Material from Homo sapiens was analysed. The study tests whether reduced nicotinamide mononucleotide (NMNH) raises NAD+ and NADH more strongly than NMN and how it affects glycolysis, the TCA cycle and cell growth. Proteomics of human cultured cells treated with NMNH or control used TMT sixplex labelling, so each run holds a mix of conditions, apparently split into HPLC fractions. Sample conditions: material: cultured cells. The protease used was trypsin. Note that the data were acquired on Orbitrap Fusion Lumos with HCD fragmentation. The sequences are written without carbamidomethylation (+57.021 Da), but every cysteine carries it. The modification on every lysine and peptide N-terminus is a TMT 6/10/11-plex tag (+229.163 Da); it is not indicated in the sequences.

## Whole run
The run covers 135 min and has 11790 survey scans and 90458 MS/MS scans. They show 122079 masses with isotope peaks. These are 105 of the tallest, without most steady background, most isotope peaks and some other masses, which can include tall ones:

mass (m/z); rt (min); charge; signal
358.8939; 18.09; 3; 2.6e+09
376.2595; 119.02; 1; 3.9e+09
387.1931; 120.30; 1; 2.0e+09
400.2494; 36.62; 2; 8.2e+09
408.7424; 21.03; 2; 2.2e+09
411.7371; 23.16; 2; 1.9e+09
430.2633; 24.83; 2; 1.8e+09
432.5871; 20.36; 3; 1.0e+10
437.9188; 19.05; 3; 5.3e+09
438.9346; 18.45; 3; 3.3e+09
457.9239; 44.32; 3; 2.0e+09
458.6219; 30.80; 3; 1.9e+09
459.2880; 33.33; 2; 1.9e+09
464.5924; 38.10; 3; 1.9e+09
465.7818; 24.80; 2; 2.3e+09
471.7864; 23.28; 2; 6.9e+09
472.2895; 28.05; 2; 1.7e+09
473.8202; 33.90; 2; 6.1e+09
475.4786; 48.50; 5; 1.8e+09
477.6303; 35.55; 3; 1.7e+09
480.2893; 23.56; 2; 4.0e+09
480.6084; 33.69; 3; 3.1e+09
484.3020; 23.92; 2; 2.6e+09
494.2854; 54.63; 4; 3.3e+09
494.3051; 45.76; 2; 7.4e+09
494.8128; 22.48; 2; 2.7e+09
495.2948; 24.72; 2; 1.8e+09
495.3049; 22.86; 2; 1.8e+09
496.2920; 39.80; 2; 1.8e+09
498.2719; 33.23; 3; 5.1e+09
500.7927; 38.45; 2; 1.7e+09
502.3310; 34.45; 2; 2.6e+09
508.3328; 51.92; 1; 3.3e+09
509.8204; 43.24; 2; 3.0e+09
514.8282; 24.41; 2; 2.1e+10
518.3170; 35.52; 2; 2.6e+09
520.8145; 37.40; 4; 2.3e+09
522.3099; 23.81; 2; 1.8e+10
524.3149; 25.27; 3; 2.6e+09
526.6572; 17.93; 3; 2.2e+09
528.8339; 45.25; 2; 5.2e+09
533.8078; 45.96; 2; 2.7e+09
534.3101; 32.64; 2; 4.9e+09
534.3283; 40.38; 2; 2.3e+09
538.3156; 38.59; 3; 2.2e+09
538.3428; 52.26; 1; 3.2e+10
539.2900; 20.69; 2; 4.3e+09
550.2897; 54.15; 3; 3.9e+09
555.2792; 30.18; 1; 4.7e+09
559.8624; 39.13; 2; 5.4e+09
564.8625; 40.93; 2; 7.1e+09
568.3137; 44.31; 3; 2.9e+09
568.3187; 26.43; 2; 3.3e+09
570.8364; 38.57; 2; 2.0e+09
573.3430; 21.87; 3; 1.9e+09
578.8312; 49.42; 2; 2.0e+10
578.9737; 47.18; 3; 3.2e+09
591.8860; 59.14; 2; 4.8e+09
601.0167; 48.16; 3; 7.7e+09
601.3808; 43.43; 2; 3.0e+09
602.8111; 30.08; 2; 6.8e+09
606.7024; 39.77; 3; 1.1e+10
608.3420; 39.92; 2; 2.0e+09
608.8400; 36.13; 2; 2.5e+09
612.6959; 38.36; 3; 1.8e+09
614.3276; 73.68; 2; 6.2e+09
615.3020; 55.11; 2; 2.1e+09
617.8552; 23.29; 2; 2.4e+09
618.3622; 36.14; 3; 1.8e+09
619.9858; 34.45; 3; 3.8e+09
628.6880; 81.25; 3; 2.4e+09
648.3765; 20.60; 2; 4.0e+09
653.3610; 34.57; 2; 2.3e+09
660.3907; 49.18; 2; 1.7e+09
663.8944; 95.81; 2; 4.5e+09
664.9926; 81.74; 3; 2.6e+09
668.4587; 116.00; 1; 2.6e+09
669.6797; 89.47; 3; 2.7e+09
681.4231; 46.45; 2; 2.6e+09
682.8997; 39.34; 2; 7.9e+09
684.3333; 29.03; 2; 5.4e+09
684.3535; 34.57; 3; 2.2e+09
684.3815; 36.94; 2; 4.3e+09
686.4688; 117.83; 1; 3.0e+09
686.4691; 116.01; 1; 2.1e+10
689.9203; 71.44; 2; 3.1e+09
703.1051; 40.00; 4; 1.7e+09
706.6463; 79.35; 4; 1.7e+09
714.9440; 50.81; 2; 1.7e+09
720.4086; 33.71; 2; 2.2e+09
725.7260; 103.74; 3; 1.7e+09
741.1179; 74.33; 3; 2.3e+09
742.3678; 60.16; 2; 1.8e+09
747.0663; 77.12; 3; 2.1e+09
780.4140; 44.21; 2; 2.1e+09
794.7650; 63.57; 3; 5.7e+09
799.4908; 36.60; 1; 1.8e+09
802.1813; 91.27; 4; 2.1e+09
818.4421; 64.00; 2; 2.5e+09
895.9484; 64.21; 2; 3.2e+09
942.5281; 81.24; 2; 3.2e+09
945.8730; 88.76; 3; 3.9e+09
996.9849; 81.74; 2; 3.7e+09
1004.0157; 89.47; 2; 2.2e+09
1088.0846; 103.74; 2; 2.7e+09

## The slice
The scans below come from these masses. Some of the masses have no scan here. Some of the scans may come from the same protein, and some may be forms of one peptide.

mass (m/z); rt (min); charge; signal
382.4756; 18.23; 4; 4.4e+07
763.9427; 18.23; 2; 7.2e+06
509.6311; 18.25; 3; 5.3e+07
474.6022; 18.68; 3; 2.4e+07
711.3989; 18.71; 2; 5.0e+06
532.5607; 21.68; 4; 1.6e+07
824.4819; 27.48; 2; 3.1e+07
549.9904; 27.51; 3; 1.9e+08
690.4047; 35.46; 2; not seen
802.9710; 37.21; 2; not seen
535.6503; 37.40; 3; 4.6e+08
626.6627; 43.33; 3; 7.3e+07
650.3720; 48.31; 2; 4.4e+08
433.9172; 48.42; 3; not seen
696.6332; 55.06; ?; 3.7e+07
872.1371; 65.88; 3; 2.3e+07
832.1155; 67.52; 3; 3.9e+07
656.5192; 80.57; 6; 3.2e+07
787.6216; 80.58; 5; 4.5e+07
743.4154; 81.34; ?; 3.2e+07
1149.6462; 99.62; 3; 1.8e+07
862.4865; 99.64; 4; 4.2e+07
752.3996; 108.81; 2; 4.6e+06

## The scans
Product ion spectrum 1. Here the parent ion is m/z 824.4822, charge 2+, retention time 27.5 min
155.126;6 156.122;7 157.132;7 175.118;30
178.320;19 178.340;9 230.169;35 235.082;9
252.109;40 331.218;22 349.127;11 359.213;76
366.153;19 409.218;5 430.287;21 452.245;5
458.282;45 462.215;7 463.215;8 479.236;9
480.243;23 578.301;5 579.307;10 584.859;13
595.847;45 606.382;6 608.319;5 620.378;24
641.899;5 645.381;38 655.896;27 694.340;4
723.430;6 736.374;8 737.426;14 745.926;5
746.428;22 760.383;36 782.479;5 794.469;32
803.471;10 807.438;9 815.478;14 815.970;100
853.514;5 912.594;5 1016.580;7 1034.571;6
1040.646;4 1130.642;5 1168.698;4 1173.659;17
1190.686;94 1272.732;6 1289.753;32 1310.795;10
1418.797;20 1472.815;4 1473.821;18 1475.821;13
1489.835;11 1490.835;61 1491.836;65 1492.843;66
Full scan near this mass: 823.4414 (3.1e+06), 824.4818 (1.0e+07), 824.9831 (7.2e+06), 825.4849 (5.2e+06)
Likeliest peptide: EVPKQQAAYR
Probability: 0.99
Source protein: Protein RCC2 (RCC2, Q9P258)
Identified fragments: 175.118 -> y1, 230.169 -> tag ion, 331.218 -> a1, 359.213 -> b1, 409.218 -> y3, 430.287 -> a2, 458.282 -> b2, 584.859 -> b6^2, 595.847 -> y8^2, 608.319 -> y5, 620.378 -> b7^2, 645.381 -> y9^2, 655.896 -> b8^2, 736.374 -> y6, 737.426 -> b9^2, 782.479 -> int(PKQQA), 815.478 -> precursor-H2O^2, 815.970 -> precursor-NH3^2, 853.514 -> int(PKQQAA), 912.594 -> b4, 1040.646 -> b5, 1173.659 -> y8-NH3, 1190.686 -> y8, 1272.732 -> y9-NH3, 1289.753 -> y9, 1310.795 -> b8

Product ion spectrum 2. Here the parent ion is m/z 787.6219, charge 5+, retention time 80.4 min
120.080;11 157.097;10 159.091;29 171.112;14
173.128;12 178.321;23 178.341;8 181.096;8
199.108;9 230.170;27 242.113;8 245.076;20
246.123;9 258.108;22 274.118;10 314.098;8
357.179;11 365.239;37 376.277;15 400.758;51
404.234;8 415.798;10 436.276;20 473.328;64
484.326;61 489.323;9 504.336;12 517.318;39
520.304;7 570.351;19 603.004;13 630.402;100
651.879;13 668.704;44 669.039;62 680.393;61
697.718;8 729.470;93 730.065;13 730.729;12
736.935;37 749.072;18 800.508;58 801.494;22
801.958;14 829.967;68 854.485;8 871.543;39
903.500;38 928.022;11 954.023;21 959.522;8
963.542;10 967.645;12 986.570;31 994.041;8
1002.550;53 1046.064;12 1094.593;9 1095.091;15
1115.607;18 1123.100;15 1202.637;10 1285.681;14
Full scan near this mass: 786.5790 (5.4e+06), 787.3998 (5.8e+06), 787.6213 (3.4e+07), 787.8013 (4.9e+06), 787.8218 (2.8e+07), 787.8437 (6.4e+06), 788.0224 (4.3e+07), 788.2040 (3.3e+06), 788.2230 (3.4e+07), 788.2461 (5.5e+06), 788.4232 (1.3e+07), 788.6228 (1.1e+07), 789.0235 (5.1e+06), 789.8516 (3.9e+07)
Likeliest peptide: SSIIVAADESTISWGPSPTFGELGYGDHKPK
Probability: 0.99
Source protein: Protein RCC2 (RCC2, Q9P258)
Identified fragments: 120.080 -> imm(F), 159.091 -> imm(W), 171.112 -> int(VA), 181.096 -> int(PT-H2O), 199.108 -> int(PT), 230.170 -> tag ion, 242.113 -> int(GPS), 245.076 -> int(DE), 246.123 -> int(SW-CO), 258.108 -> int(AAD), 274.118 -> int(SW), 357.179 -> int(VAAD), 376.277 -> y1, 404.234 -> b2, 415.798 -> y3^2, 473.328 -> y2, 484.326 -> y4^2, 489.323 -> a3, 517.318 -> b3, 570.351 -> y6^2, 630.402 -> b4, 651.879 -> y7^2, 668.704 -> y14^3, 669.039 -> y14^3 13C, 680.393 -> y8^2, 697.718 -> y15^3, 729.470 -> b5, 730.065 -> y16^3, 736.935 -> y9^2, 749.072 -> y17^3, 800.508 -> b6, 829.967 -> y11^2, 871.543 -> b7, 903.500 -> y12^2, 954.023 -> y13^2, 967.645 -> y4, 986.570 -> b8, 994.041 -> y14-NH3^2, 1002.550 -> y14^2, 1046.064 -> y15^2, 1094.593 -> y16^2, 1095.091 -> y16^2 13C, 1115.607 -> b9, 1123.100 -> y17^2, 1202.637 -> b10, 1285.681 -> b11-H2O

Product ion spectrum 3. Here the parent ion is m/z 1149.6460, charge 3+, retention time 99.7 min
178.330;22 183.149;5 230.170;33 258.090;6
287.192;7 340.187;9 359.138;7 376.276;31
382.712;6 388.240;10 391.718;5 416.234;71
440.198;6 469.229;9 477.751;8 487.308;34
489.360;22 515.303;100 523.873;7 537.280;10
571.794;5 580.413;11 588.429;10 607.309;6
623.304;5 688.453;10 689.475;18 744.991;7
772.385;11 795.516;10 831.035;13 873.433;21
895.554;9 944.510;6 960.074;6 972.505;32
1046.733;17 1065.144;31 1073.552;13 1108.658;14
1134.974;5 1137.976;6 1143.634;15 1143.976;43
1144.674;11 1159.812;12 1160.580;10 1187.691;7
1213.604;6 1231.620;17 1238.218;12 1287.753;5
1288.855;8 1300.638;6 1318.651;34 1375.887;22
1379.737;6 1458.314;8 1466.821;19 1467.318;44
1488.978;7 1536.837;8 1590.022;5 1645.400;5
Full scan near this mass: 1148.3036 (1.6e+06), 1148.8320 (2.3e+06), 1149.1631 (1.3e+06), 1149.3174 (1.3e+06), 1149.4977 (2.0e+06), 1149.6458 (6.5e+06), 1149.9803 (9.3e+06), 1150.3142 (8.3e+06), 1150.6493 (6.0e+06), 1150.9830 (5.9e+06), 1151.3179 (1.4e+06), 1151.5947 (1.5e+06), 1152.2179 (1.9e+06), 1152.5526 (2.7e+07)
Likeliest peptide: GEVPCTVTSASPLEEATLSELKTVLK
Probability: 0.99
Source protein: ATP synthase peripheral stalk subunit OSCP, mitochondrial (ATP5PO, P48047)
Identified fragments: 230.170 -> tag ion, 258.090 -> int(PC), 287.192 -> b1, 340.187 -> int(PLE), 359.138 -> int(PCT), 376.276 -> y1, 388.240 -> a2, 416.234 -> b2, 469.229 -> int(PLEE), 487.308 -> a3, 489.360 -> y2, 515.303 -> b3, 523.873 -> y5^2, 580.413 -> y6^2, 588.429 -> y3, 688.453 -> y8^2, 689.475 -> y4, 744.991 -> y9^2, 772.385 -> b5, 795.516 -> y10^2, 831.035 -> y11^2, 873.433 -> b6, 895.554 -> y12^2, 944.510 -> a7, 960.074 -> y13^2, 972.505 -> b7, 1046.733 -> y5, 1065.144 -> y15^2, 1073.552 -> b8, 1108.658 -> y16^2, 1143.634 -> precursor-H2O^3, 1143.976 -> precursor-NH3^3, 1159.812 -> y6, 1160.580 -> b9, 1187.691 -> y18^2, 1213.604 -> b10-H2O, 1231.620 -> b10, 1238.218 -> y19^2, 1287.753 -> y20^2, 1288.855 -> y7, 1300.638 -> b11-H2O, 1318.651 -> b11, 1375.887 -> y8, 1379.737 -> b22^2, 1458.314 -> y23-NH3^2, 1466.821 -> y23^2, 1467.318 -> y23^2 13C, 1488.978 -> y9, 1590.022 -> y10

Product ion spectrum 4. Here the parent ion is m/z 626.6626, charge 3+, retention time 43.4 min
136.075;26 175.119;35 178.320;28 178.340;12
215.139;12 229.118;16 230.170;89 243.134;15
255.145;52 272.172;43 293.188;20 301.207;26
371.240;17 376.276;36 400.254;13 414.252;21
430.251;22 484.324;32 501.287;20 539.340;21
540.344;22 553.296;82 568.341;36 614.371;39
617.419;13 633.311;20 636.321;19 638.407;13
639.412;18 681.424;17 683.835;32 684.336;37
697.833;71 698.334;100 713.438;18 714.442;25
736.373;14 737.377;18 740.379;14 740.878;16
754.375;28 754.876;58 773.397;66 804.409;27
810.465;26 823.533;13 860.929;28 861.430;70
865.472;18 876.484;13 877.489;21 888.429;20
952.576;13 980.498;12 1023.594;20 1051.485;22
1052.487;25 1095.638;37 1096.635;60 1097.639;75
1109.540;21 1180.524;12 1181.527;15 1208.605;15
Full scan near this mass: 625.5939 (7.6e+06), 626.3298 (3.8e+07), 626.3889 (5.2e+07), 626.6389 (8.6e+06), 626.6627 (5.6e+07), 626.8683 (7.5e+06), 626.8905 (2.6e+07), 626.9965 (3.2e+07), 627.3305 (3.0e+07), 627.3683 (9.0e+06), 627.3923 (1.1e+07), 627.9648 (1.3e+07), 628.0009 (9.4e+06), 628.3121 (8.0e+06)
Likeliest peptide: AQRIEYDCELVPR
Probability: 0.99
Source protein: Protein RCC2 (RCC2, Q9P258)
Identified fragments: 136.075 -> imm(Y), 175.119 -> y1, 230.170 -> tag ion, 255.145 -> y2-NH3, 272.172 -> y2, 293.188 -> b3^2, 301.207 -> b1, 371.240 -> y3, 414.252 -> b5^2, 484.324 -> y4, 553.296 -> b7^2, 568.341 -> b3-NH3, 633.311 -> b8^2, 681.424 -> b4-NH3, 697.833 -> b9^2, 698.334 -> b9^2 13C, 754.375 -> b10^2, 773.397 -> y6, 810.465 -> b5-NH3, 888.429 -> y7, 1051.485 -> y8, 1052.487 -> y8 13C, 1180.524 -> y9, 1181.527 -> y9 13C

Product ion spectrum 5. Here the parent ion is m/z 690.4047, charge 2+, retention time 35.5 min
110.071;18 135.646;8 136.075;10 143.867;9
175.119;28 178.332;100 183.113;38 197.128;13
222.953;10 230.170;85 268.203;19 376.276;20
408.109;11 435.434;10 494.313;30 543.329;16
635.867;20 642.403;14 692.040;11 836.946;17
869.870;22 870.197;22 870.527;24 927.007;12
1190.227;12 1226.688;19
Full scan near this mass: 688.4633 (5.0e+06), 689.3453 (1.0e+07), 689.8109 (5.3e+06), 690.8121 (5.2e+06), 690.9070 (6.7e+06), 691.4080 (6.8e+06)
Likeliest peptide: unidentified

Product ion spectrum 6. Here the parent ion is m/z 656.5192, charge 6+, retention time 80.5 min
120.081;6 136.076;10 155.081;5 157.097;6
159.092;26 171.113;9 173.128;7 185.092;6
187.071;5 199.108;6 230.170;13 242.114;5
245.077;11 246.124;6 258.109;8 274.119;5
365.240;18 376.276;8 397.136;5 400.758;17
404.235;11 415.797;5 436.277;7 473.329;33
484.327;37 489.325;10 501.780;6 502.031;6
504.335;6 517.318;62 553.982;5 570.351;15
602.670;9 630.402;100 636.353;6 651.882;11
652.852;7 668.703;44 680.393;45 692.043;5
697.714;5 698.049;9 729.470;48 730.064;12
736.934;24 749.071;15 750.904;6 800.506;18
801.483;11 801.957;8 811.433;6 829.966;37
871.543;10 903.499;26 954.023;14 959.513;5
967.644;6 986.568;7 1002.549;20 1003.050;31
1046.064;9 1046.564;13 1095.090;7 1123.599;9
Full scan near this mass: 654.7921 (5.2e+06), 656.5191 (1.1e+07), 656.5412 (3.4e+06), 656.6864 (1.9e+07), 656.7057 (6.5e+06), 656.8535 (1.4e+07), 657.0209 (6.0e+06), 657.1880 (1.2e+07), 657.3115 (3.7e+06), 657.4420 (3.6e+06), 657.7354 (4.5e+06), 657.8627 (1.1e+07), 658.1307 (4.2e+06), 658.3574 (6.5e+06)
The same neutral mass as scan 2, at another charge and at about the same time. The peaks in common include that scan's y12^2, y13^2, y14^2, y14^3, y15^2, y15^3, y16^3 and y17^3.
Likeliest peptide: SSIIVAADESTISWGPSPTFGELGYGDHKPK
Probability: 0.99
Source protein: Protein RCC2 (RCC2, Q9P258)
Identified fragments: 120.081 -> imm(F), 136.076 -> imm(Y), 155.081 -> int(GP), 157.097 -> int(PS-CO), 159.092 -> imm(W), 171.113 -> int(VA), 185.092 -> int(PS), 187.071 -> int(AD), 199.108 -> int(PT), 230.170 -> tag ion, 242.114 -> int(GPS), 245.077 -> int(DE), 246.124 -> int(SW-CO), 258.109 -> int(AAD), 274.119 -> int(SW), 376.276 -> y1, 404.235 -> b2, 415.797 -> y3^2, 473.329 -> y2, 484.327 -> y4^2, 489.325 -> a3, 517.318 -> b3, 570.351 -> y6^2, 602.670 -> y12^3, 630.402 -> b4, 636.353 -> y13^3, 651.882 -> y7^2, 668.703 -> y14^3, 680.393 -> y8^2, 697.714 -> y15^3, 698.049 -> y15^3 13C, 729.470 -> b5, 730.064 -> y16^3, 736.934 -> y9^2, 749.071 -> y17^3, 800.506 -> b6, 829.966 -> y11^2, 871.543 -> b7, 903.499 -> y12^2, 954.023 -> y13^2, 967.644 -> y4, 986.568 -> b8, 1002.549 -> y14^2, 1003.050 -> y14^2 13C, 1046.064 -> y15^2, 1046.564 -> y15^2 13C

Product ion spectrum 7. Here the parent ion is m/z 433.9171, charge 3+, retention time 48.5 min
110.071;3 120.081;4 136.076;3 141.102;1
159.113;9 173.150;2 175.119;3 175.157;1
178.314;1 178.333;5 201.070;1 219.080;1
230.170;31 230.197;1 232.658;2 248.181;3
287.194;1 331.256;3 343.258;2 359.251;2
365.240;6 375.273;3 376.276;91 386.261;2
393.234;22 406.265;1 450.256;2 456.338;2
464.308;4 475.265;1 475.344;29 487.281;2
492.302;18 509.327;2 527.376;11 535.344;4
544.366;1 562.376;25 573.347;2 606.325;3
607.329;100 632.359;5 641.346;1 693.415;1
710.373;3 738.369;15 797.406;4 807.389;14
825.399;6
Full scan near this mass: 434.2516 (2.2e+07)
Likeliest peptide: YVDMSVK
Probability: 0.99
Source protein: ATP synthase peripheral stalk subunit OSCP, mitochondrial (ATP5PO, P48047)
Identified fragments: 136.076 -> imm(Y), 201.070 -> int(MS-H2O), 219.080 -> int(MS), 230.170 -> tag ion, 359.251 -> y1-NH3, 365.240 -> a1, 376.276 -> y1, 393.234 -> b1, 464.308 -> a2, 475.344 -> y2, 492.302 -> b2, 544.366 -> y3-H2O, 562.376 -> y3, 607.329 -> b3, 693.415 -> y4, 710.373 -> a4, 738.369 -> b4, 797.406 -> a5, 807.389 -> b5-H2O, 825.399 -> b5

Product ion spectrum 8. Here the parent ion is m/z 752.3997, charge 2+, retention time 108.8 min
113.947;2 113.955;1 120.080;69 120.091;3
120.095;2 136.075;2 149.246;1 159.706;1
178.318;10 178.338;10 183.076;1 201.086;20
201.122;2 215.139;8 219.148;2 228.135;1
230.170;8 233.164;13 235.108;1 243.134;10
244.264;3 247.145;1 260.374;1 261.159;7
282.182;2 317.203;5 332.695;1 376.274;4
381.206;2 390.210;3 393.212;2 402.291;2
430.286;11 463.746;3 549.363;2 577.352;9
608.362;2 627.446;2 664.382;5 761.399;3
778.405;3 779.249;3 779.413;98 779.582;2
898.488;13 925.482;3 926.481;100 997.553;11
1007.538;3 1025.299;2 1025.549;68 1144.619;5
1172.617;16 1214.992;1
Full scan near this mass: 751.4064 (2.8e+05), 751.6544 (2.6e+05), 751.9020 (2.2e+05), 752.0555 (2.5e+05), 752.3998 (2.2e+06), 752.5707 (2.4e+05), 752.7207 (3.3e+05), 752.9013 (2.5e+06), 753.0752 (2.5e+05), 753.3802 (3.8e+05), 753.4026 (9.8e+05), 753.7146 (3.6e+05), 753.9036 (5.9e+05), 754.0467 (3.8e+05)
Likeliest peptide: SIFSDFVFLEA
Probability: 0.99
Source protein: NADH dehydrogenase [ubiquinone] 1 alpha subcomplex subunit 10, mitochondrial (NDUFA10, O95299)
Identified fragments: 120.080 -> imm(F), 201.086 -> y2-H2O, 215.139 -> int(LE-CO), 219.148 -> int(FV-CO), 230.170 -> tag ion, 233.164 -> int(IF-CO), 235.108 -> int(FS), 243.134 -> int(LE), 247.145 -> int(FV), 261.159 -> int(IF), 317.203 -> b1, 402.291 -> a2, 430.286 -> b2, 549.363 -> a3, 577.352 -> b3, 664.382 -> b4, 761.399 -> b5-H2O, 779.413 -> b5, 898.488 -> a6, 926.481 -> b6, 997.553 -> a7, 1007.538 -> b7-H2O, 1025.549 -> b7, 1144.619 -> a8, 1172.617 -> b8

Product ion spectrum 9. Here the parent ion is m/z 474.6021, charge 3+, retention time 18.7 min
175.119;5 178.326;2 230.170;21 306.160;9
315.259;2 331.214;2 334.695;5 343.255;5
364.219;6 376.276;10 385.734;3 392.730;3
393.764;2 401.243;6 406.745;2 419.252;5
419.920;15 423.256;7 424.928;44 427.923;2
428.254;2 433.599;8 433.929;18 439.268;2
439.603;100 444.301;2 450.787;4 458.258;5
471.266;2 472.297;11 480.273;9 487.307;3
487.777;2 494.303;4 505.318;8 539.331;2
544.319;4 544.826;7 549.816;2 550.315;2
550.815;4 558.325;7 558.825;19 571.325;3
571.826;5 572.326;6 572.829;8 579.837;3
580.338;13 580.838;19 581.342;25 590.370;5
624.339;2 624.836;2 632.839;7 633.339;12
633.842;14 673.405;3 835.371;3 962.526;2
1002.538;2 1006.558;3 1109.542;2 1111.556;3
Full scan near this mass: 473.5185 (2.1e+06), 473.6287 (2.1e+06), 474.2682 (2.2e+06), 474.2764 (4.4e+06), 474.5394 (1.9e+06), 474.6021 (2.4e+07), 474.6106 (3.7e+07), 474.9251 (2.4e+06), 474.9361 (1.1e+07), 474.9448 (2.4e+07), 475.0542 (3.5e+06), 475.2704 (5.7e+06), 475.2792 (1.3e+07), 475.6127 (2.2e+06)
Likeliest peptide: KAQNSEMR
Probability: 0.90
Source protein: Kinesin-like protein KIF2C (KIF2C, Q99661)
Identified fragments: 175.119 -> y1, 230.170 -> tag ion, 306.160 -> y2, 393.764 -> b3^2, 450.787 -> b4^2, 494.303 -> b5^2, 549.816 -> b6-H2O^2, 550.315 -> b6-NH3^2, 558.825 -> b6^2, 624.339 -> b7^2, 624.836 -> b7^2 13C, 835.371 -> y7

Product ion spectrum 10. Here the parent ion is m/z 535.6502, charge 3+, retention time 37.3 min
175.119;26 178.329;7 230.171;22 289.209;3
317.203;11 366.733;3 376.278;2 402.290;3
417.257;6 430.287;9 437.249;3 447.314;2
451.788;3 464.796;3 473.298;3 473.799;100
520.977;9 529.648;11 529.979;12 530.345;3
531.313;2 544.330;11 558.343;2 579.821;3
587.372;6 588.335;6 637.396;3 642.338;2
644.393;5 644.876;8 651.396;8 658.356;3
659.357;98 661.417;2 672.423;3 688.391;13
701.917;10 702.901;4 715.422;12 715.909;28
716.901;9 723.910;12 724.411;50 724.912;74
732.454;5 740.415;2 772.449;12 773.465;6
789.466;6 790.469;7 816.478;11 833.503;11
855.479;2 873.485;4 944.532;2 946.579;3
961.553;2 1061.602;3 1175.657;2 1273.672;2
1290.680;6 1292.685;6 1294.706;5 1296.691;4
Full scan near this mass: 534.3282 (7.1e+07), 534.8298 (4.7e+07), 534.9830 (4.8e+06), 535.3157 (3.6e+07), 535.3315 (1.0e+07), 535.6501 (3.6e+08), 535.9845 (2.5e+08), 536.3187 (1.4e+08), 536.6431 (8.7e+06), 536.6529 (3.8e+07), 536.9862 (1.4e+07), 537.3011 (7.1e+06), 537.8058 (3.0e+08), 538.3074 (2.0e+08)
Likeliest peptide: SLNDITAKER
Probability: 0.99
Source protein: ATP synthase peripheral stalk subunit OSCP, mitochondrial (ATP5PO, P48047)
Identified fragments: 175.119 -> y1, 230.171 -> tag ion, 289.209 -> a1, 317.203 -> b1, 366.733 -> y4^2, 402.290 -> a2, 417.257 -> y5^2, 430.287 -> b2, 464.796 -> y6-H2O^2, 473.799 -> y6^2, 529.648 -> precursor-H2O^3, 529.979 -> precursor-NH3^3, 531.313 -> y7^2, 544.330 -> b3, 558.343 -> int(AKE), 579.821 -> y8-NH3^2, 588.335 -> y8^2, 642.338 -> b4-NH3, 644.393 -> y3-NH3, 644.876 -> y9^2, 651.396 -> b8^2, 659.357 -> b4, 661.417 -> y3, 715.909 -> b9^2, 732.454 -> y4, 772.449 -> b5, 816.478 -> y5-NH3, 833.503 -> y5, 855.479 -> b6-H2O, 873.485 -> b6, 944.532 -> b7, 946.579 -> y6, 1175.657 -> y8

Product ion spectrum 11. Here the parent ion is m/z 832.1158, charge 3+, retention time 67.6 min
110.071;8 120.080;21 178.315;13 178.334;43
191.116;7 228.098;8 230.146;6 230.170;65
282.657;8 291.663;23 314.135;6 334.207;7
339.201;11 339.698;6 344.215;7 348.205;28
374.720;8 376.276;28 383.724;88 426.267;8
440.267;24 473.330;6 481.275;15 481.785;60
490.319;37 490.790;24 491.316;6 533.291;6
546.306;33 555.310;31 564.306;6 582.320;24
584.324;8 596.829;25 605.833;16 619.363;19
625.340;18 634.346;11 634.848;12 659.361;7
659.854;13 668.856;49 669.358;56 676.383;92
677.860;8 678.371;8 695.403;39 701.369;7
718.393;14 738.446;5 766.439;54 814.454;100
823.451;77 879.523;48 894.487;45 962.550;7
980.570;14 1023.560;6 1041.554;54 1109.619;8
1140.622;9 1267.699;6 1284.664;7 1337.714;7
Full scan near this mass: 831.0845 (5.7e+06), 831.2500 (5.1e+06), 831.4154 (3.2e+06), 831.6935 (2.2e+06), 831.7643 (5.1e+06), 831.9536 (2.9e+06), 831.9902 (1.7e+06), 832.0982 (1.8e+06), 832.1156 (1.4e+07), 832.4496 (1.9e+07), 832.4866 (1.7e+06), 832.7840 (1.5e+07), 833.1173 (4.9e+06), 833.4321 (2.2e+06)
Likeliest peptide: NHTLALTETGSVFAFGENK
Probability: 0.99
Source protein: Protein RCC2 (RCC2, Q9P258)
Identified fragments: 110.071 -> imm(H), 120.080 -> imm(F), 230.170 -> tag ion, 282.657 -> b3-H2O^2, 291.663 -> b3^2, 339.201 -> b4-H2O^2, 344.215 -> b1, 348.205 -> b4^2, 374.720 -> b5-H2O^2, 376.276 -> y1, 383.724 -> b5^2, 440.267 -> b6^2, 481.275 -> b2, 481.785 -> b7-H2O^2, 490.319 -> y2, 490.790 -> b7^2, 546.306 -> b8-H2O^2, 555.310 -> b8^2, 564.306 -> b3-H2O, 582.320 -> b3, 596.829 -> b9-H2O^2, 605.833 -> b9^2, 619.363 -> y3, 625.340 -> b10-H2O^2, 634.346 -> b10^2, 634.848 -> b10^2 13C, 659.361 -> y4-NH3, 668.856 -> b11-H2O^2, 669.358 -> b11-H2O^2 13C, 676.383 -> y4, 677.860 -> b11^2, 678.371 -> b4-NH3, 695.403 -> b4, 718.393 -> b12-H2O^2, 738.446 -> a5, 766.439 -> b5, 823.451 -> y5, 879.523 -> b6, 894.487 -> y6, 980.570 -> b7, 1041.554 -> y7, 1109.619 -> b8, 1140.622 -> y8

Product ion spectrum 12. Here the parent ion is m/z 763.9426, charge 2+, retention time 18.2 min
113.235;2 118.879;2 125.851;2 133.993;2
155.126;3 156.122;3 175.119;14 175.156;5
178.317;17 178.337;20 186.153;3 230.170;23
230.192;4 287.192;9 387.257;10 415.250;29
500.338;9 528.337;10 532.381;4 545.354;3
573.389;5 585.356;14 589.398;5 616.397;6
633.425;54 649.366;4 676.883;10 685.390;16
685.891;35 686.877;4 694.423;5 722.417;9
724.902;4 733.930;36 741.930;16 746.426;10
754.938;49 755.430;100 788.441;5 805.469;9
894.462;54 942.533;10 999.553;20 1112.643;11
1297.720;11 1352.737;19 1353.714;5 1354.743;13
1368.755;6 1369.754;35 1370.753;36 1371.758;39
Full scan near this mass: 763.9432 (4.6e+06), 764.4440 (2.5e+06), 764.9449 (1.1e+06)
Likeliest peptide: GQLGHGDTKR
Probability: 0.99
Source protein: Protein RCC2 (RCC2, Q9P258)
Identified fragments: 175.119 -> y1, 230.170 -> tag ion, 287.192 -> b1, 387.257 -> a2, 415.250 -> b2, 500.338 -> a3, 528.337 -> b3, 532.381 -> y2, 585.356 -> b4, 616.397 -> y3-NH3, 633.425 -> y3, 676.883 -> b9^2, 694.423 -> a5, 722.417 -> b5, 754.938 -> precursor-H2O^2, 755.430 -> precursor-NH3^2, 788.441 -> y5-NH3, 805.469 -> y5, 894.462 -> b7, 942.533 -> y6, 999.553 -> y7, 1112.643 -> y8

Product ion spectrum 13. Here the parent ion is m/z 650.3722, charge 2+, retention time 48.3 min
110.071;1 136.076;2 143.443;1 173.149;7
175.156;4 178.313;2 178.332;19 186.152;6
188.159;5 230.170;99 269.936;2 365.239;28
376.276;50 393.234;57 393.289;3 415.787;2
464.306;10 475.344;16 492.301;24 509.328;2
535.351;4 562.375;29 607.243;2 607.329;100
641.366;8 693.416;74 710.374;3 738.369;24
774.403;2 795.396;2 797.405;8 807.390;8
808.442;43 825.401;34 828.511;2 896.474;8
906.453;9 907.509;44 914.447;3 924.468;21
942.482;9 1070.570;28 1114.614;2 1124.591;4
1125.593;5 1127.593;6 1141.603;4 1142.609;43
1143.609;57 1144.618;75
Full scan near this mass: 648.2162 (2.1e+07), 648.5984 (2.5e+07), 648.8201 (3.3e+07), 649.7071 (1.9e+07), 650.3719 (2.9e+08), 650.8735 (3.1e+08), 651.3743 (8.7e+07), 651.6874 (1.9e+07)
The same neutral mass as scan 7, at another charge and at about the same time. The peaks in common include scan 7's b2, b3, b4, b5, y1, y2, y3 and y4.
Likeliest peptide: YVDMSVK
Probability: 0.99
Source protein: ATP synthase peripheral stalk subunit OSCP, mitochondrial (ATP5PO, P48047)
Identified fragments: 136.076 -> imm(Y), 230.170 -> tag ion, 365.239 -> a1, 376.276 -> y1, 393.234 -> b1, 464.306 -> a2, 475.344 -> y2, 492.301 -> b2, 562.375 -> y3, 607.329 -> b3, 641.366 -> precursor-H2O^2, 693.416 -> y4, 710.374 -> a4, 738.369 -> b4, 797.405 -> a5, 807.390 -> b5-H2O, 808.442 -> y5, 825.401 -> b5, 896.474 -> a6, 906.453 -> b6-H2O, 907.509 -> y6, 924.468 -> b6

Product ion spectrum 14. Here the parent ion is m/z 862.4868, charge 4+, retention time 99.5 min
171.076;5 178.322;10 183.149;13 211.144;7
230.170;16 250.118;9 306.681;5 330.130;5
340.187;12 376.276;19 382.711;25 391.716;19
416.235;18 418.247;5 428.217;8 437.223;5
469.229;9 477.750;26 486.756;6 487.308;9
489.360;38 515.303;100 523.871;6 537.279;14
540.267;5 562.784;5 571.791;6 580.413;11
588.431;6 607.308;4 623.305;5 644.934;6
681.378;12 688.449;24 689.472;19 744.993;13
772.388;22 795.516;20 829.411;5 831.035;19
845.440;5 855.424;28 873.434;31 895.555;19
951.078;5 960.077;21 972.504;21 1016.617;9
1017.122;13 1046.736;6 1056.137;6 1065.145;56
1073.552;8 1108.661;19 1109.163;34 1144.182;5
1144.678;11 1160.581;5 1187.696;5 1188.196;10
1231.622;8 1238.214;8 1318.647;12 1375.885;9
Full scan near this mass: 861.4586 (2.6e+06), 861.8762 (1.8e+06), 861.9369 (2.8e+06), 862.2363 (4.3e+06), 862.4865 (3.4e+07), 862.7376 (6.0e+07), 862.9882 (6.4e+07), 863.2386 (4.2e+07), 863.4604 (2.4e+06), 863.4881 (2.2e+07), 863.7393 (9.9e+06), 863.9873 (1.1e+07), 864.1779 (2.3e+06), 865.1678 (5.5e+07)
Same neutral mass as scan 3, at another charge and at about the same time. The peaks in common include scan 3's y10^2, y11^2, y12^2, y13^2, y15^2, y16^2, y18^2 and y19^2.
Likeliest peptide: GEVPCTVTSASPLEEATLSELKTVLK
Probability: 0.99
Source protein: ATP synthase peripheral stalk subunit OSCP, mitochondrial (ATP5PO, P48047)
Identified fragments: 183.149 -> int(PL-CO), 211.144 -> int(PL), 230.170 -> tag ion, 330.130 -> int(EEA), 340.187 -> int(PLE), 376.276 -> y1, 416.235 -> b2, 469.229 -> int(PLEE), 487.308 -> a3, 489.360 -> y2, 515.303 -> b3, 523.871 -> y5^2, 540.267 -> int(PLEEA), 580.413 -> y6^2, 588.431 -> y3, 644.934 -> y7^2, 688.449 -> y8^2, 689.472 -> y4, 744.993 -> y9^2, 772.388 -> b5, 795.516 -> y10^2, 831.035 -> y11^2, 845.440 -> a6, 855.424 -> b6-H2O, 873.434 -> b6, 895.555 -> y12^2, 951.078 -> y13-H2O^2, 960.077 -> y13^2, 972.504 -> b7, 1016.617 -> y14^2, 1017.122 -> y14^2 13C, 1046.736 -> y5, 1056.137 -> y15-H2O^2, 1065.145 -> y15^2, 1073.552 -> b8, 1108.661 -> y16^2, 1109.163 -> y16^2 13C, 1144.182 -> y17^2, 1144.678 -> y17^2 13C, 1160.581 -> b9, 1187.696 -> y18^2, 1188.196 -> y18^2 13C, 1231.622 -> b10, 1238.214 -> y19^2, 1318.647 -> b11, 1375.885 -> y8

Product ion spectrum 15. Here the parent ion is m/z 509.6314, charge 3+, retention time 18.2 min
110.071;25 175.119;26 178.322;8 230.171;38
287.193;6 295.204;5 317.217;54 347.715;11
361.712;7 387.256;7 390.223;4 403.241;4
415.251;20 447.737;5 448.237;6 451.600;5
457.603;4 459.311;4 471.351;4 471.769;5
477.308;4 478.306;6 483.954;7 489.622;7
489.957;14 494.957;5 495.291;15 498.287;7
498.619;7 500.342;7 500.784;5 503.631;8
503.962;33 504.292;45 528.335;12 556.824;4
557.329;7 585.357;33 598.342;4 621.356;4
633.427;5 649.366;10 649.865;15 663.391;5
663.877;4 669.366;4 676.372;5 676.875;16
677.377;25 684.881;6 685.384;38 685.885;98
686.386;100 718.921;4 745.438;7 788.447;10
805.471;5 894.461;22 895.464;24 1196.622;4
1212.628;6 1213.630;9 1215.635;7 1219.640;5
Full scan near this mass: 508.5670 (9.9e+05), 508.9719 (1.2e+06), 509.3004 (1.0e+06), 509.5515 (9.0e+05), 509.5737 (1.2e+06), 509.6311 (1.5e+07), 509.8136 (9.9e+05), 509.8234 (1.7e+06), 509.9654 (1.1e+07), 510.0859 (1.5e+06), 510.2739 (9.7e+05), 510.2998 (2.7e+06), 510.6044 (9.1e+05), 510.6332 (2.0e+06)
The same neutral mass as scan 12, at another charge and at about the same time. The peaks in common include scan 12's b1, b2, b3, b4, b7, y1, y3 and y5.
Likeliest peptide: GQLGHGDTKR
Probability: 0.99
Source protein: Protein RCC2 (RCC2, Q9P258)
Identified fragments: 110.071 -> imm(H), 175.119 -> y1, 230.171 -> tag ion, 287.193 -> b1, 317.217 -> y3^2, 361.712 -> b5^2, 387.256 -> a2, 390.223 -> b6^2, 403.241 -> y5^2, 415.251 -> b2, 447.737 -> b7^2, 471.769 -> y6^2, 500.342 -> a3, 503.631 -> precursor-H2O^3, 503.962 -> precursor-NH3^3, 504.292 -> precursor-NH3^3 13C, 528.335 -> b3, 556.824 -> y8^2, 585.357 -> b4, 633.427 -> y3, 788.447 -> y5-NH3, 805.471 -> y5, 894.461 -> b7, 895.464 -> b7 13C

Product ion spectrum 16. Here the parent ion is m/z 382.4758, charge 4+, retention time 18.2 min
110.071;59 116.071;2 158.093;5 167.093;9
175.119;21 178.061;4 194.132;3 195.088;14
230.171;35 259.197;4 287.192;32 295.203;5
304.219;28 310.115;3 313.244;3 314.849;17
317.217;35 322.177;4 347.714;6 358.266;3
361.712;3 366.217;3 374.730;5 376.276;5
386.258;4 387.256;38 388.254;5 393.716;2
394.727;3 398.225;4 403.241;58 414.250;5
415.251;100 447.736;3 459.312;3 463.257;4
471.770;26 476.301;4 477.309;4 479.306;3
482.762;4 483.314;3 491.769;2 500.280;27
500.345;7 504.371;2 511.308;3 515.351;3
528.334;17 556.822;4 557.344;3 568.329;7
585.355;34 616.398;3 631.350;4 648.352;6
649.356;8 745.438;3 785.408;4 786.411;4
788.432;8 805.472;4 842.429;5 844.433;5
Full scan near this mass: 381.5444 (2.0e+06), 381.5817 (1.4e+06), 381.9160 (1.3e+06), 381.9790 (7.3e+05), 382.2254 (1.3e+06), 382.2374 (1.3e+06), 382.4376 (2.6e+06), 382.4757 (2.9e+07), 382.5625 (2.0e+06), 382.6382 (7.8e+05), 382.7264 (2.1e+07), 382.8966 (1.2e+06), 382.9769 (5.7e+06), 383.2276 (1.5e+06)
Same neutral mass as scan 15, at another charge and at about the same time. Shared peaks include scan 15's b5^2, b7^2, y1, y3^2, y5, y5^2, y6^2 and y8^2.
Likeliest peptide: GQLGHGDTKR
Probability: 0.99
Source protein: Protein RCC2 (RCC2, Q9P258)
Identified fragments: 110.071 -> imm(H), 158.093 -> y1-NH3, 167.093 -> int(GH-CO), 175.119 -> y1, 195.088 -> int(GH), 230.171 -> tag ion, 259.197 -> a1, 287.192 -> b1, 310.115 -> int(HGD), 314.849 -> y6^3, 317.217 -> y3^2, 361.712 -> b5^2, 366.217 -> y4-NH3^2, 374.730 -> y4^2, 387.256 -> a2, 394.727 -> y5-NH3^2, 398.225 -> b2-NH3, 403.241 -> y5^2, 415.251 -> b2, 447.736 -> b7^2, 459.312 -> int(TK), 463.257 -> y6-NH3^2, 471.770 -> y6^2, 491.769 -> y7-NH3^2, 500.280 -> y7^2, 500.345 -> a3, 511.308 -> b3-NH3, 515.351 -> y2-NH3, 528.334 -> b3, 556.822 -> y8^2, 568.329 -> b4-NH3, 585.355 -> b4, 616.398 -> y3-NH3, 805.472 -> y5

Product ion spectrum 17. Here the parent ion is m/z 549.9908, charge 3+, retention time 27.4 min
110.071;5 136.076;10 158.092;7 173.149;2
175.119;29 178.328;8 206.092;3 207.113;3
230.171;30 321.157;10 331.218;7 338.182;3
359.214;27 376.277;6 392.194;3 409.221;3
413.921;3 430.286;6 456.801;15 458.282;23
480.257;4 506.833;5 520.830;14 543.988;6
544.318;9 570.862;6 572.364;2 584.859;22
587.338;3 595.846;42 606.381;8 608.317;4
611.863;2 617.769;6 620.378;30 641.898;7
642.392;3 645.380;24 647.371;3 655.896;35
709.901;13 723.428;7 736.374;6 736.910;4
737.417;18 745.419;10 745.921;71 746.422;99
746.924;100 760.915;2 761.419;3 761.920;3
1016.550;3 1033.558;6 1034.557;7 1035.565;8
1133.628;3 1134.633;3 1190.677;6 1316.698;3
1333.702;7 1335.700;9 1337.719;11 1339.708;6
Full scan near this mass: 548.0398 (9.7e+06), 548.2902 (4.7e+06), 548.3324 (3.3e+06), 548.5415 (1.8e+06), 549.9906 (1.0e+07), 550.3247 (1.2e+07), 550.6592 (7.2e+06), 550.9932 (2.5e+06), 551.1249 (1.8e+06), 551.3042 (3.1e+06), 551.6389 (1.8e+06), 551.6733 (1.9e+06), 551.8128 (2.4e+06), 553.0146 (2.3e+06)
Same neutral mass as scan 1, at another charge and at about the same time. Recurring here: scan 1's b8^2, y1, y3, y5, y6, y8, y8^2 and y9^2.
Likeliest peptide: EVPKQQAAYR
Probability: 0.99
Source protein: Protein RCC2 (RCC2, Q9P258)
Identified fragments: 136.076 -> imm(Y), 158.092 -> y1-NH3, 175.119 -> y1, 230.171 -> tag ion, 321.157 -> y2-NH3, 331.218 -> a1, 338.182 -> y2, 359.214 -> b1, 392.194 -> y3-NH3, 409.221 -> y3, 430.286 -> a2, 456.801 -> b4^2, 458.282 -> b2, 480.257 -> y4, 520.830 -> b5^2, 543.988 -> precursor-H2O^3, 544.318 -> precursor-NH3^3, 584.859 -> b6^2, 587.338 -> y8-NH3^2, 595.846 -> y8^2, 608.317 -> y5, 611.863 -> b7-NH3^2, 620.378 -> b7^2, 645.380 -> y9^2, 655.896 -> b8^2, 736.374 -> y6, 1190.677 -> y8

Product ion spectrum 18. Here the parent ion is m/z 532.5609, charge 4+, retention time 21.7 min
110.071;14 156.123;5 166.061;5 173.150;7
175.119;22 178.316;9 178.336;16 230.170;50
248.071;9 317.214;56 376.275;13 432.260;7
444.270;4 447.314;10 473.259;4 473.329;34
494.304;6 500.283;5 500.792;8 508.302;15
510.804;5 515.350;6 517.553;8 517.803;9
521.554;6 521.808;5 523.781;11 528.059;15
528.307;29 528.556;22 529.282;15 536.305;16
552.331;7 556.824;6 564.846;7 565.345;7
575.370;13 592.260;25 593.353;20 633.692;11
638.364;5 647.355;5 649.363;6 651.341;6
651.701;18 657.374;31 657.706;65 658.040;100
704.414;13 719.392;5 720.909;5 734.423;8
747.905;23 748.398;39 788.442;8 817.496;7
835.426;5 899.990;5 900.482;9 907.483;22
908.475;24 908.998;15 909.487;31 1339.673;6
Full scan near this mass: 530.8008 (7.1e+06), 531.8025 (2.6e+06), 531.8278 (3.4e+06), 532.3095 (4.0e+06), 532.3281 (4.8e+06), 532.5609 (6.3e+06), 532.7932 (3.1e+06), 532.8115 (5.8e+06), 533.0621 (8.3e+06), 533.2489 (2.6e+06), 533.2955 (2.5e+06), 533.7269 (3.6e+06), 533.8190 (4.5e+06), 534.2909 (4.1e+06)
Compared with scan 16, the neutral mass is about 600.34 Da heavier. The peaks in common include scan 16's y1, y3^2, y7^2 and y8^2. Moved by the same mass, divided by the ion's charge: that scan's b7^2 to 747.905 (b10^2 here).
Likeliest peptide: NEKGQLGHGDTKR
Probability: 0.99
Source protein: Protein RCC2 (RCC2, Q9P258)
Identified fragments: 110.071 -> imm(H), 175.119 -> y1, 230.170 -> tag ion, 317.214 -> y3^2, 444.270 -> b4^2, 473.259 -> b2, 500.283 -> y7^2, 508.302 -> b5^2, 515.350 -> y2-NH3, 528.059 -> precursor-H2O^4, 528.307 -> precursor-NH3^4, 528.556 -> precursor-NH3^4 13C, 552.331 -> y11^3, 556.824 -> y8^2, 564.846 -> b6^2, 565.345 -> b6^2 13C, 593.353 -> b7^2, 649.363 -> y10^2, 651.701 -> b12^3, 747.905 -> b10^2, 788.442 -> y5-NH3

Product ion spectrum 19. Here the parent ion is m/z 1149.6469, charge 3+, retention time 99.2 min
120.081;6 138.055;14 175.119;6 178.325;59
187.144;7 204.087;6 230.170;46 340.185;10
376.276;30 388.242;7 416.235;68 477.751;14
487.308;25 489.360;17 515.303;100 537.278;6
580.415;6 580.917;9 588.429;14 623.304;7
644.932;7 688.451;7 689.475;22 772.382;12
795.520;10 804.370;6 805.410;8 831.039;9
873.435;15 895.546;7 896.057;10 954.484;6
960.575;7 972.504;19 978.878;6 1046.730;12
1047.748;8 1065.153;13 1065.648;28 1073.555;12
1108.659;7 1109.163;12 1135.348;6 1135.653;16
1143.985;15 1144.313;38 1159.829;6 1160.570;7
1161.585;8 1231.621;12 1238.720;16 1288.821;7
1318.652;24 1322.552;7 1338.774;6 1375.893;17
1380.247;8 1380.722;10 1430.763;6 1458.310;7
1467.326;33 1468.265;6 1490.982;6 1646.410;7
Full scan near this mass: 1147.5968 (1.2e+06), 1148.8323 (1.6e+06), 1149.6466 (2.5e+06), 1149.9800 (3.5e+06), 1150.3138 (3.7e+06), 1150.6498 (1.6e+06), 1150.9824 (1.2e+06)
The same neutral mass as scan 14, in a different charge state and at about the same time. Shared peaks include that scan's y7^2, y8, y8^2, y10^2, y11^2, y12^2, y15^2 and y16^2.
Likeliest peptide: GEVPCTVTSASPLEEATLSELKTVLK
Probability: 0.99
Source protein: ATP synthase peripheral stalk subunit OSCP, mitochondrial (ATP5PO, P48047)
Identified fragments: 230.170 -> tag ion, 340.185 -> int(PLE), 376.276 -> y1, 388.242 -> a2, 416.235 -> b2, 487.308 -> a3, 489.360 -> y2, 515.303 -> b3, 580.415 -> y6^2, 588.429 -> y3, 644.932 -> y7^2, 688.451 -> y8^2, 689.475 -> y4, 772.382 -> b5, 795.520 -> y10^2, 831.039 -> y11^2, 873.435 -> b6, 895.546 -> y12^2, 954.484 -> b7-H2O, 972.504 -> b7, 1046.730 -> y5, 1065.153 -> y15^2, 1065.648 -> y15^2 13C, 1073.555 -> b8, 1108.659 -> y16^2, 1109.163 -> y16^2 13C, 1135.653 -> y17-NH3^2, 1143.985 -> precursor-NH3^3, 1144.313 -> precursor-NH3^3 13C, 1159.829 -> y6, 1160.570 -> b9, 1231.621 -> b10, 1318.652 -> b11, 1375.893 -> y8, 1458.310 -> y23-NH3^2

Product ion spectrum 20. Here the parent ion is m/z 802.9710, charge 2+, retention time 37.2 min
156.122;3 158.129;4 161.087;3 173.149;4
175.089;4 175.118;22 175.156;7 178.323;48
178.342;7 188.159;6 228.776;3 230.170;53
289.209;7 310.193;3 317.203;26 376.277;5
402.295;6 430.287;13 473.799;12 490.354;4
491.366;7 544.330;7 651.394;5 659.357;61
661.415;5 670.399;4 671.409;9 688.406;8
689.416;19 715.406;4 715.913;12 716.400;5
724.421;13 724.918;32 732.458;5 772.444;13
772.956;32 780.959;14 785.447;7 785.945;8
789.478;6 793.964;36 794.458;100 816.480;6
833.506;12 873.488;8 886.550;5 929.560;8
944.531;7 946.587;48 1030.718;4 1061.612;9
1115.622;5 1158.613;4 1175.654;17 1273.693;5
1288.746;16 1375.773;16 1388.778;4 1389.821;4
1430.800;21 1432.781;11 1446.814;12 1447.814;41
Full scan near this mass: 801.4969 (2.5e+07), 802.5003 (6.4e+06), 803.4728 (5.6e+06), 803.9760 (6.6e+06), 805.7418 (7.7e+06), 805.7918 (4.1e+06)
The same neutral mass as scan 10, at another charge and at about the same time. Shared peaks include that scan's b9^2, y1, y3, y4, y5, y6, y6^2 and y8.
Likeliest peptide: SLNDITAKER
Probability: 0.99
Source protein: ATP synthase peripheral stalk subunit OSCP, mitochondrial (ATP5PO, P48047)
Identified fragments: 175.118 -> y1, 230.170 -> tag ion, 289.209 -> a1, 317.203 -> b1, 402.295 -> a2, 430.287 -> b2, 473.799 -> y6^2, 544.330 -> b3, 651.394 -> b8^2, 659.357 -> b4, 661.415 -> y3, 715.913 -> b9^2, 732.458 -> y4, 772.444 -> b5, 793.964 -> precursor-H2O^2, 794.458 -> precursor-NH3^2, 816.480 -> y5-NH3, 833.506 -> y5, 873.488 -> b6, 929.560 -> y6-NH3, 944.531 -> b7, 946.587 -> y6, 1061.612 -> y7, 1175.654 -> y8, 1288.746 -> y9

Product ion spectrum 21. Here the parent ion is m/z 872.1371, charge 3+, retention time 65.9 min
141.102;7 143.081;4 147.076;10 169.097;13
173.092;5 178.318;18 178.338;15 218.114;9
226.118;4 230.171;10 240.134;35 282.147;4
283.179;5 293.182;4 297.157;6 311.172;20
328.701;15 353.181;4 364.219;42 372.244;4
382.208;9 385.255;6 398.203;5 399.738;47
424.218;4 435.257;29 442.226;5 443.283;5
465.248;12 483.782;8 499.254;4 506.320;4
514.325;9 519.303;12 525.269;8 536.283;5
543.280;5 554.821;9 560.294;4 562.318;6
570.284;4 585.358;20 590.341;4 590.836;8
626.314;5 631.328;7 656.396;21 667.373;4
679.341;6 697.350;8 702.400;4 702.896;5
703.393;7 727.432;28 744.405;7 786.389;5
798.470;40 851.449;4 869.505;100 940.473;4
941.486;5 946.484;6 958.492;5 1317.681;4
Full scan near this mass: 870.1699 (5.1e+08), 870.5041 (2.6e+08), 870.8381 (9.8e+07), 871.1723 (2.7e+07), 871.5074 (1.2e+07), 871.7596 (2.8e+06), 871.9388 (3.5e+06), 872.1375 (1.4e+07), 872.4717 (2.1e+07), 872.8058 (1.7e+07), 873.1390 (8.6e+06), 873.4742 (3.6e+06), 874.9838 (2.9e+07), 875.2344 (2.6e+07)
Likeliest peptide: AAAAAWEEPSSGNGTARAGPRK selected as M+1
Probability: 0.60
Source protein: Protein RCC2 (RCC2, Q9P258), if the peptide is right
Identified fragments: 230.171 -> tag ion, 372.244 -> b2, 443.283 -> b3, 514.325 -> b4, 585.358 -> b5, 744.405 -> y13^2

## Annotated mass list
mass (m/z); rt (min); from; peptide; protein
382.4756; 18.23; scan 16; GQLGHGDTKR; RCC2
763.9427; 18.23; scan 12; GQLGHGDTKR; RCC2
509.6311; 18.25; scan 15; GQLGHGDTKR; RCC2
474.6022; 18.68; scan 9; KAQNSEMR; KIF2C
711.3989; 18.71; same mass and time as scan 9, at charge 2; KAQNSEMR; KIF2C
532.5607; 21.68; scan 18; NEKGQLGHGDTKR; RCC2
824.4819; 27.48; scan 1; EVPKQQAAYR; RCC2
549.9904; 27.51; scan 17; EVPKQQAAYR; RCC2
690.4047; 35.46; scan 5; unassigned; -
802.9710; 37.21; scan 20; SLNDITAKER; ATP5PO
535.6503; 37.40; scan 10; SLNDITAKER; ATP5PO
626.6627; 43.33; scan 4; AQRIEYDCELVPR; RCC2
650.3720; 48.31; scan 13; YVDMSVK; ATP5PO
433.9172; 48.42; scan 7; YVDMSVK; ATP5PO
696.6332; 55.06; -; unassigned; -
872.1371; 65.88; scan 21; AAAAAWEEPSSGNGTARAGPRK selected as M+1 (uncertain); RCC2, if the peptide is right
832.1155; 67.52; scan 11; NHTLALTETGSVFAFGENK; RCC2
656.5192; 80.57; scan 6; SSIIVAADESTISWGPSPTFGELGYGDHKPK; RCC2
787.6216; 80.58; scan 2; SSIIVAADESTISWGPSPTFGELGYGDHKPK; RCC2
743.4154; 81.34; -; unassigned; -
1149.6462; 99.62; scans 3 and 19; GEVPCTVTSASPLEEATLSELKTVLK; ATP5PO
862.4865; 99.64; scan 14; GEVPCTVTSASPLEEATLSELKTVLK; ATP5PO
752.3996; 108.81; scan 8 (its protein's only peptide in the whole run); SIFSDFVFLEA; NDUFA10 (rests on one peptide)

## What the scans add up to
- Scans 1, 2, 4, 6, 11, 12, 15, 16, 17 and 18: 6 peptides of Protein RCC2 (RCC2, Q9P258). These scans cover residues 121-130, 177-189, 212-230, 298-310 and 440-470 of its 522 residues. Scan 21 may belong here too.
- Scans 3, 7, 10, 13, 14, 19 and 20: 3 peptides of ATP synthase peripheral stalk subunit OSCP, mitochondrial (ATP5PO, P48047). These scans cover residues 91-100, 137-162 and 193-199 of its 213 residues.